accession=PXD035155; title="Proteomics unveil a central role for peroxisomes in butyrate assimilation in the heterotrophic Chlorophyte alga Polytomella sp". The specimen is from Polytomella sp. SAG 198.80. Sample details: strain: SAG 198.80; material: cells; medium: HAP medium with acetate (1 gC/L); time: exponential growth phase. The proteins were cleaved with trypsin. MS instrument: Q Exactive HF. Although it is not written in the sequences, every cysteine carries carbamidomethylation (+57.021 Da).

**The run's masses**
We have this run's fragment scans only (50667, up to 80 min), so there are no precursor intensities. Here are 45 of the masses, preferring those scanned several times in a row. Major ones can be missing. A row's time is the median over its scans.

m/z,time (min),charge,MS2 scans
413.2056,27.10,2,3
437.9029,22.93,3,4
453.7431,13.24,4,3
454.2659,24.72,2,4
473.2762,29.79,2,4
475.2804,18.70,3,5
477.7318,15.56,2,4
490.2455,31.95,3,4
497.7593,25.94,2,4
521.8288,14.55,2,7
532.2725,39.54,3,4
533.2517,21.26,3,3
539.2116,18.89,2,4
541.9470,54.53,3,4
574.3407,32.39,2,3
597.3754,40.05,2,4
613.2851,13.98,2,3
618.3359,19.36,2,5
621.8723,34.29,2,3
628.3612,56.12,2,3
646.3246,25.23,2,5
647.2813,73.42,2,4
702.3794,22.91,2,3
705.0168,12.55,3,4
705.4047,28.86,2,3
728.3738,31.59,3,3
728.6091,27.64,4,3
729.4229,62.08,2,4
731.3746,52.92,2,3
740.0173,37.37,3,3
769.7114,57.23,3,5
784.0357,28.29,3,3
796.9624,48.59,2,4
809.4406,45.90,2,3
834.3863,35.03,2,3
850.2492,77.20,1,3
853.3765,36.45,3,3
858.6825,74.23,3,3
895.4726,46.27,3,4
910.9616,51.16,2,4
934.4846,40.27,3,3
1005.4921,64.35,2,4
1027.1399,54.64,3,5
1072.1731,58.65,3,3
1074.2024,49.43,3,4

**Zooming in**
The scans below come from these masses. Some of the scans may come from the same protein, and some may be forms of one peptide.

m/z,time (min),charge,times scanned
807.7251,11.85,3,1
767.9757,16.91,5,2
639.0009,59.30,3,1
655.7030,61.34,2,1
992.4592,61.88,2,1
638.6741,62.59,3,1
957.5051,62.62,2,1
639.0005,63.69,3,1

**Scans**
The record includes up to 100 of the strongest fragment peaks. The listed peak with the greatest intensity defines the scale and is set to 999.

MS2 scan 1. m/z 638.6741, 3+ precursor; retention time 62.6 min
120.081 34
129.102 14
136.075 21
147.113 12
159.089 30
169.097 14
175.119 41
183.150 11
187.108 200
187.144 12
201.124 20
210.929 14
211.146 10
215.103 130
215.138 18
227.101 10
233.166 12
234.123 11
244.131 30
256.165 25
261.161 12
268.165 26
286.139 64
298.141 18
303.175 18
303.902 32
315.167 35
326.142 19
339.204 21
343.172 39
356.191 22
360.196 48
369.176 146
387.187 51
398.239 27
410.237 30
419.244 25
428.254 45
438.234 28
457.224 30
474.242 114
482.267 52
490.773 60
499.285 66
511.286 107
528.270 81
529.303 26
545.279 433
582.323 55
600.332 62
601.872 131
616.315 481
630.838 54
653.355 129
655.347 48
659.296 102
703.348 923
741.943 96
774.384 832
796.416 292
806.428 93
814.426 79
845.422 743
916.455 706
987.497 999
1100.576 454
Putative IDs:
  DVATLTAAAIAAAASAANGGAR (0.99)
Marked peaks: y1 at 175.119 | y3 at 303.175 | y4 at 360.196 | y5 at 474.242 | y6 at 545.279 | y7 at 616.315 | y8 at 703.348 | y9 at 774.384 | y10 at 845.422 | y11 at 916.455 | y12 at 987.497 | y13 at 1100.576 | y21+++ at 600.332 | b2 at 215.103 | b3 at 286.139 | b4 at 387.187 | b9 at 814.426 | y4-NH3 at 343.172 | y19-NH3++ at 806.428 | b4-H2O at 369.176 | b9-H2O at 796.416 | a2 at 187.108 | int TL-CO at 187.144 | int TL at 215.138 | int TAA at 244.131 | int AAI at 256.165 | int TAAA at 315.167

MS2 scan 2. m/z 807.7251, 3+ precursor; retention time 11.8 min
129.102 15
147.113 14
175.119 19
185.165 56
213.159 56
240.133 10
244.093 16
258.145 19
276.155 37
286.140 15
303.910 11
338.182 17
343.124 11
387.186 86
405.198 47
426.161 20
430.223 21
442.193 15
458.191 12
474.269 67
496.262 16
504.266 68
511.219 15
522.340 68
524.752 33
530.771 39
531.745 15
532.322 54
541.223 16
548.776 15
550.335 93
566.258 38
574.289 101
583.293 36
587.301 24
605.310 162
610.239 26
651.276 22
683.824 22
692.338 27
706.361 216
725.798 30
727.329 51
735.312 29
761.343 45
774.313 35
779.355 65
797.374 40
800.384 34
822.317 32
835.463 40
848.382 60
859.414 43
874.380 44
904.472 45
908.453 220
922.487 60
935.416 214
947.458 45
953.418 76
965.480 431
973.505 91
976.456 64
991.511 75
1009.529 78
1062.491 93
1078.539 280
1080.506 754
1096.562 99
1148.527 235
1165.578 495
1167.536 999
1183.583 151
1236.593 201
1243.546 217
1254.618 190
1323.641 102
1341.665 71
Putative IDs:
  VLLSHPTSSSSSASN(deam)GTTTTVEEK (0.90)
Marked peaks: y1 at 147.113 | y2 at 276.155 | y3 at 405.198 | y4 at 504.266 | y5 at 605.310 | y6 at 706.361 | y8 at 908.453 | y9 at 965.480 | y10 at 1080.506 | y11 at 1167.536 | b2 at 213.159 | b5 at 550.335 | b8 at 835.463 | b10 at 1009.529 | b11 at 1096.562 | b14 at 1341.665 | y1-H2O at 129.102 | y2-H2O at 258.145 | y3-H2O at 387.186 | y5-H2O at 587.301 | y10-H2O at 1062.491 | b5-H2O at 532.322 | b10-H2O at 991.511 | b10-H2O++ at 496.262 | b12-H2O at 1165.578 | b12-H2O++ at 583.293 | b14-H2O at 1323.641 | a2 at 185.165 | a5 at 522.340 | int PTS at 286.140 | int LSH at 338.182

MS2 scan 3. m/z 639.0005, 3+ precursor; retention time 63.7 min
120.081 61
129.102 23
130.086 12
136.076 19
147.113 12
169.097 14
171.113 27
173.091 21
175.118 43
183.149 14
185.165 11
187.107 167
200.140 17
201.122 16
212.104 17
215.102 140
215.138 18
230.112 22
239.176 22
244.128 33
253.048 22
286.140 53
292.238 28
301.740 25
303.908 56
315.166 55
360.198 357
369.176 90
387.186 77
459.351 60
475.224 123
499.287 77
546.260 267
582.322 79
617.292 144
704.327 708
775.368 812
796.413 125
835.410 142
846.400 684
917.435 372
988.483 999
Against scan 1, the neutral mass is about 0.98 Da heavier. Shared peaks include that scan's b2, b3, b4, y1 and y4. Moved by the same mass: that scan's y5 to 475.224, y6 to 546.260, y7 to 617.292, y8 to 704.327, y9 to 775.368.
Putative IDs:
  DVATLTAAAIAAAASAAN(deam)GGAR (0.99)
Marked peaks: y1 at 175.118 | y4 at 360.198 | y5 at 475.224 | y6 at 546.260 | y7 at 617.292 | y8 at 704.327 | y9 at 775.368 | y10 at 846.400 | y11 at 917.435 | y12 at 988.483 | b2 at 215.102 | b3 at 286.140 | b4 at 387.186 | b4-H2O at 369.176 | b9-H2O at 796.413 | a2 at 187.107 | int VA at 171.113 | int AT at 173.091 | int TL at 215.138 | int AAS at 230.112 | int TAA at 244.128 | int TAAA at 315.166

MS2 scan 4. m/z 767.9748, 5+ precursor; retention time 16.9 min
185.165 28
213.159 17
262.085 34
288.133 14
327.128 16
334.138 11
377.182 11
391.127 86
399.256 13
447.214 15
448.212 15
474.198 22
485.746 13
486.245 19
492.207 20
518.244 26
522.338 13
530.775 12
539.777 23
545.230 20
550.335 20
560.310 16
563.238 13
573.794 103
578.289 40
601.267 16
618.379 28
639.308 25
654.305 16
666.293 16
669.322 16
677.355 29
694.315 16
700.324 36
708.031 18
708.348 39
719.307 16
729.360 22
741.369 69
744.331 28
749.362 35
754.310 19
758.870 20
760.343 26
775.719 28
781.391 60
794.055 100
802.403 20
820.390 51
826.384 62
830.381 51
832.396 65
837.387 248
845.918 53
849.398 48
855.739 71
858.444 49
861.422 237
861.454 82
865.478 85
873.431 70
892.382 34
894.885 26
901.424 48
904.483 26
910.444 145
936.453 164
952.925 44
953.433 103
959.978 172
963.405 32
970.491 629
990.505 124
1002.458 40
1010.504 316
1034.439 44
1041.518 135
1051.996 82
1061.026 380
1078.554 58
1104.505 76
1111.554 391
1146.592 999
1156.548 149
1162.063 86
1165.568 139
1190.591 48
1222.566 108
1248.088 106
Putative IDs:
  VLLSHPTSSSSSASN(deam)GTTTTVEEKEGEKEGADVSTAIK (0.80)
  VLLSHPTSSSSSASNGTTTTVEEKEGEKEGADVSTAIK picked at isotope +1 (0.10)
A deamidated peptide is hard to tell from a heavier isotope of the unmodified one.
Marked peaks for the leading candidate: y6 at 618.379 | y9 at 861.454 | y10 at 990.505 | y15++ at 781.391 | y16++ at 845.918 | y17++ at 910.444 | y18++ at 959.978 | y19++ at 1010.504 | y20++ at 1061.026 | y21++ at 1111.554 | y21+++ at 741.369 | y22++ at 1162.063 | y23++ at 1190.591 | y23+++ at 794.055 | y24++ at 1248.088 | y24+++ at 832.396 | y25+++ at 861.422 | b2 at 213.159 | b5 at 550.335 | y14-H2O++ at 708.348 | y17-H2O++ at 901.424 | b9-H2O at 904.483 | b11-H2O at 1078.554 | b11-H2O++ at 539.777 | b12-H2O at 1165.568 | b18-H2O++ at 849.398 | a2 at 185.165 | a5 at 522.338

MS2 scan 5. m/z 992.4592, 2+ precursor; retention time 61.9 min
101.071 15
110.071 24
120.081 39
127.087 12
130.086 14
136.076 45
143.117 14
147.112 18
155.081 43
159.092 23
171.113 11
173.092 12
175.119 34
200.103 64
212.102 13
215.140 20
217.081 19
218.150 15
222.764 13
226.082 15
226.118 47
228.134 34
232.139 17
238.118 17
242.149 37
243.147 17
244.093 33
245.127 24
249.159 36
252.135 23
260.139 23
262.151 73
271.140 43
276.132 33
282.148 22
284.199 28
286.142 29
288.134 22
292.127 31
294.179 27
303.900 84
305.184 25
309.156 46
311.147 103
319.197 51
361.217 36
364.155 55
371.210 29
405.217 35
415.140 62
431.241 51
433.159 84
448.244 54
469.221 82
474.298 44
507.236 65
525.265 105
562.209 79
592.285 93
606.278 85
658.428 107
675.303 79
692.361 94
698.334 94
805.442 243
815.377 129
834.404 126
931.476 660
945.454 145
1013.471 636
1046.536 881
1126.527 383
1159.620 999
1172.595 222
Putative IDs:
  GPATWEDMYQLMLETAK (0.90)
Marked peaks: y1 at 147.112 | y2 at 218.150 | y3 at 319.197 | y4 at 448.244 | y6 at 692.361 | y7 at 805.442 | b2 at 155.081 | b3 at 226.118 | y1-NH3 at 130.086 | b4-H2O at 309.156 | a2 at 127.087 | immonium Q at 101.071 | immonium Y at 136.076 | immonium W at 159.092

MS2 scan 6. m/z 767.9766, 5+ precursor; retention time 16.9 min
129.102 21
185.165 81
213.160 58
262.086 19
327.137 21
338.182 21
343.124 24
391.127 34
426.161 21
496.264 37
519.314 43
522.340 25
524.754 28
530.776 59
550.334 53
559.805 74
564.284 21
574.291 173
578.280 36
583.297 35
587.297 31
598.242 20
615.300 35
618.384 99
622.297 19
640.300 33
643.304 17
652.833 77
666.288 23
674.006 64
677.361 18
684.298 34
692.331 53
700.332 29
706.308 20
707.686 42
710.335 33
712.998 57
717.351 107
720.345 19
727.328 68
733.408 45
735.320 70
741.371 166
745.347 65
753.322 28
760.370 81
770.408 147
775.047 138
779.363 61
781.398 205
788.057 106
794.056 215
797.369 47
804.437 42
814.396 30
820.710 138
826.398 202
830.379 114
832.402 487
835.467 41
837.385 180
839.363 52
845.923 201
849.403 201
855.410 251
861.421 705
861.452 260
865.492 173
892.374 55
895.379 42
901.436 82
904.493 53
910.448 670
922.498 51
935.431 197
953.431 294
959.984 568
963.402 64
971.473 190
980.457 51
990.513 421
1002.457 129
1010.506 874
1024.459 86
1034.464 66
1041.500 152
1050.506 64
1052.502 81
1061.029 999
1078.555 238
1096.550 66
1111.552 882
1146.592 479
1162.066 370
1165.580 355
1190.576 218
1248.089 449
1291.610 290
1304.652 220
Compared with scan 2, this peptide measures about 1414.69 Da heavier. Recurring here: scan 2's b2, b5, b8 and b11.
Putative IDs:
  VLLSHPTSSSSSASN(deam)GTTTTVEEKEGEKEGADVSTAIK (0.85)
  VLLSHPTSSSSSASNGTTTTVEEKEGEKEGADVSTAIK picked at isotope +1 (0.05)
A deamidated peptide is hard to tell from a heavier isotope of the unmodified one.
Marked peaks for the leading candidate: y5 at 519.314 | y6 at 618.384 | y7 at 733.408 | y8 at 804.437 | y9 at 861.452 | y10 at 990.513 | y11++ at 559.805 | y13 at 1304.652 | y13++ at 652.833 | y14++ at 717.351 | y15++ at 781.398 | y16++ at 845.923 | y16+++ at 564.284 | y17++ at 910.448 | y18++ at 959.984 | y19++ at 1010.506 | y19+++ at 674.006 | y20++ at 1061.029 | y20+++ at 707.686 | y21++ at 1111.552 | y21+++ at 741.371 | y22++ at 1162.066 | y22+++ at 775.047 | y23++ at 1190.576 | y23+++ at 794.056 | y24++ at 1248.089 | y24+++ at 832.402 | y25++ at 1291.610 | y25+++ at 861.421 | b2 at 213.160 | b5 at 550.334 | b8 at 835.467 | b9 at 922.498 | b11 at 1096.550 | y1-H2O at 129.102 | y17-H2O++ at 901.436 | y20-NH3++ at 1052.502 | b9-H2O at 904.493 | b10-H2O++ at 496.264 | b11-H2O at 1078.555 | b12-H2O at 1165.580 | b12-H2O++ at 583.297 | b15-NH3++ at 720.345 | b18-H2O++ at 849.403 | a2 at 185.165 | a5 at 522.340 | int LSH at 338.182

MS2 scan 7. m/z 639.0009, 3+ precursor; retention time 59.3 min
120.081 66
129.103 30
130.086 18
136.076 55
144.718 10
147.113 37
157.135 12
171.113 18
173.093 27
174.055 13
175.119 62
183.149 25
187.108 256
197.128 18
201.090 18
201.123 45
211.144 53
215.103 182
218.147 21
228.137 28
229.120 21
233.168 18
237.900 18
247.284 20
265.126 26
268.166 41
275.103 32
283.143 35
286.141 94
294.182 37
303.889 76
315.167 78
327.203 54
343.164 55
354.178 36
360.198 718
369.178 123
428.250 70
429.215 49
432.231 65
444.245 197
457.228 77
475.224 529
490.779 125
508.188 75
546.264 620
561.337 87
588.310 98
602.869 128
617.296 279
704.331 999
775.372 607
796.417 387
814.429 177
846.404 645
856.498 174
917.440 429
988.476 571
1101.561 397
The same precursor as scan 3, but 4 min earlier. The peaks in common include that scan's y5, y6, y7, y8, y9, y10, y11 and y12.
Putative IDs:
  DVATLTAAAIAAAASAAN(deam)GGAR (0.99)
Marked peaks: y1 at 175.119 | y4 at 360.198 | y5 at 475.224 | y6 at 546.264 | y7 at 617.296 | y8 at 704.331 | y9 at 775.372 | y10 at 846.404 | y11 at 917.440 | y12 at 988.476 | y13 at 1101.561 | b2 at 215.103 | b3 at 286.141 | b9 at 814.429 | y6-NH3++ at 265.126 | b4-H2O at 369.178 | b9-H2O at 796.417 | a2 at 187.108 | int VA at 171.113 | int AT at 173.093 | int TAAA at 315.167 | int AAAI at 327.203

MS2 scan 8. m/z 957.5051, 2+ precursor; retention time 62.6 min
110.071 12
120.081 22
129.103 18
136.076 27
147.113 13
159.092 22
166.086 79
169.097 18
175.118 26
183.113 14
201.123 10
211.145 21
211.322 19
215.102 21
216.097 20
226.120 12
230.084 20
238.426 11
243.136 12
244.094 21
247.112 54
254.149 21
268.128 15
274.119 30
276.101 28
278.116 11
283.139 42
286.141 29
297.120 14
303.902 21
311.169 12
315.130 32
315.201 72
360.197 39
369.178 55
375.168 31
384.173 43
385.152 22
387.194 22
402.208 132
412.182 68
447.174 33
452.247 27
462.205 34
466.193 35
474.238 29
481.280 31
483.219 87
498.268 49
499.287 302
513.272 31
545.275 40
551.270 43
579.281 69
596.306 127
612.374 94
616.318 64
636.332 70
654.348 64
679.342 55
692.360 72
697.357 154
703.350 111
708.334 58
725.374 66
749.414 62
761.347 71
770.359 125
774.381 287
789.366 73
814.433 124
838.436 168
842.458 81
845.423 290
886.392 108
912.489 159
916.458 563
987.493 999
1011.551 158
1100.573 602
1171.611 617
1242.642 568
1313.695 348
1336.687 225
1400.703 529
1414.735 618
The same neutral mass as scan 1, in a different charge state and at about the same time. Shared peaks include that scan's y6, y7, y8, y9, y10, y11, y12 and y13.
Putative IDs:
  DVATLTAAAIAAAASAANGGAR (0.99)
Marked peaks: y1 at 175.118 | y4 at 360.197 | y5 at 474.238 | y6 at 545.275 | y7 at 616.318 | y8 at 703.350 | y9 at 774.381 | y10 at 845.423 | y11 at 916.458 | y12 at 987.493 | y13 at 1100.573 | y14 at 1171.611 | y15 at 1242.642 | y16 at 1313.695 | y17 at 1414.735 | b2 at 215.102 | b3 at 286.141 | b4 at 387.194 | b9 at 814.433 | b3-H2O at 268.128 | b4-H2O at 369.178 | b7-H2O at 654.348 | b8-H2O at 725.374

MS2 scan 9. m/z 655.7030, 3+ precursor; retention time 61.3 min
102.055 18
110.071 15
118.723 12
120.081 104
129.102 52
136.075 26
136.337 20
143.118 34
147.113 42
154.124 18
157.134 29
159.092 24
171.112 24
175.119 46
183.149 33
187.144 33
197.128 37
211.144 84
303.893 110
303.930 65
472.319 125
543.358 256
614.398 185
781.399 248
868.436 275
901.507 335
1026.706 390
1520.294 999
Putative IDs:
  IPELQAELGLSAEAAALLR (0.90)
Marked peaks: y1 at 175.119 | y4 at 472.319 | y5 at 543.358 | y6 at 614.398 | y9 at 901.507 | b2 at 211.144 | b7 at 781.399 | a2 at 183.149 | immonium E at 102.055

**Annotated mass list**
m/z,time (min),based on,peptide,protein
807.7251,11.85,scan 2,VLLSHPTSSSSSASN(deam)GTTTTVEEK,Uncharacterized protein (A0A7S0YHY0)
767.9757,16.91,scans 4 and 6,VLLSHPTSSSSSASN(deam)GTTTTVEEKEGEKEGADVSTAIK,Uncharacterized protein (A0A7S0YHY0)
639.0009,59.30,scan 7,DVATLTAAAIAAAASAAN(deam)GGAR,Uncharacterized protein (A0A7S0YHY0)
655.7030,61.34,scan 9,IPELQAELGLSAEAAALLR,Uncharacterized protein (A0A7S0YHY0)
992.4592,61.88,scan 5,GPATWEDMYQLMLETAK,Uncharacterized protein (A0A7S0YHY0)
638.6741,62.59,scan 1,DVATLTAAAIAAAASAANGGAR,Uncharacterized protein (A0A7S0YHY0)
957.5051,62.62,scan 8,DVATLTAAAIAAAASAANGGAR,Uncharacterized protein (A0A7S0YHY0)
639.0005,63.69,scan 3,DVATLTAAAIAAAASAAN(deam)GGAR,Uncharacterized protein (A0A7S0YHY0)

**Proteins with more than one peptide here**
- Scans 1, 2, 3, 4, 5, 6, 7, 8 and 9: 5 peptides of Uncharacterized protein (PPAR00522_LOCUS12804, A0A7S0YHY0, Polytomella parva). These scans cover residues 26-47, 133-170, 253-269 and 422-440 of its 545 residues.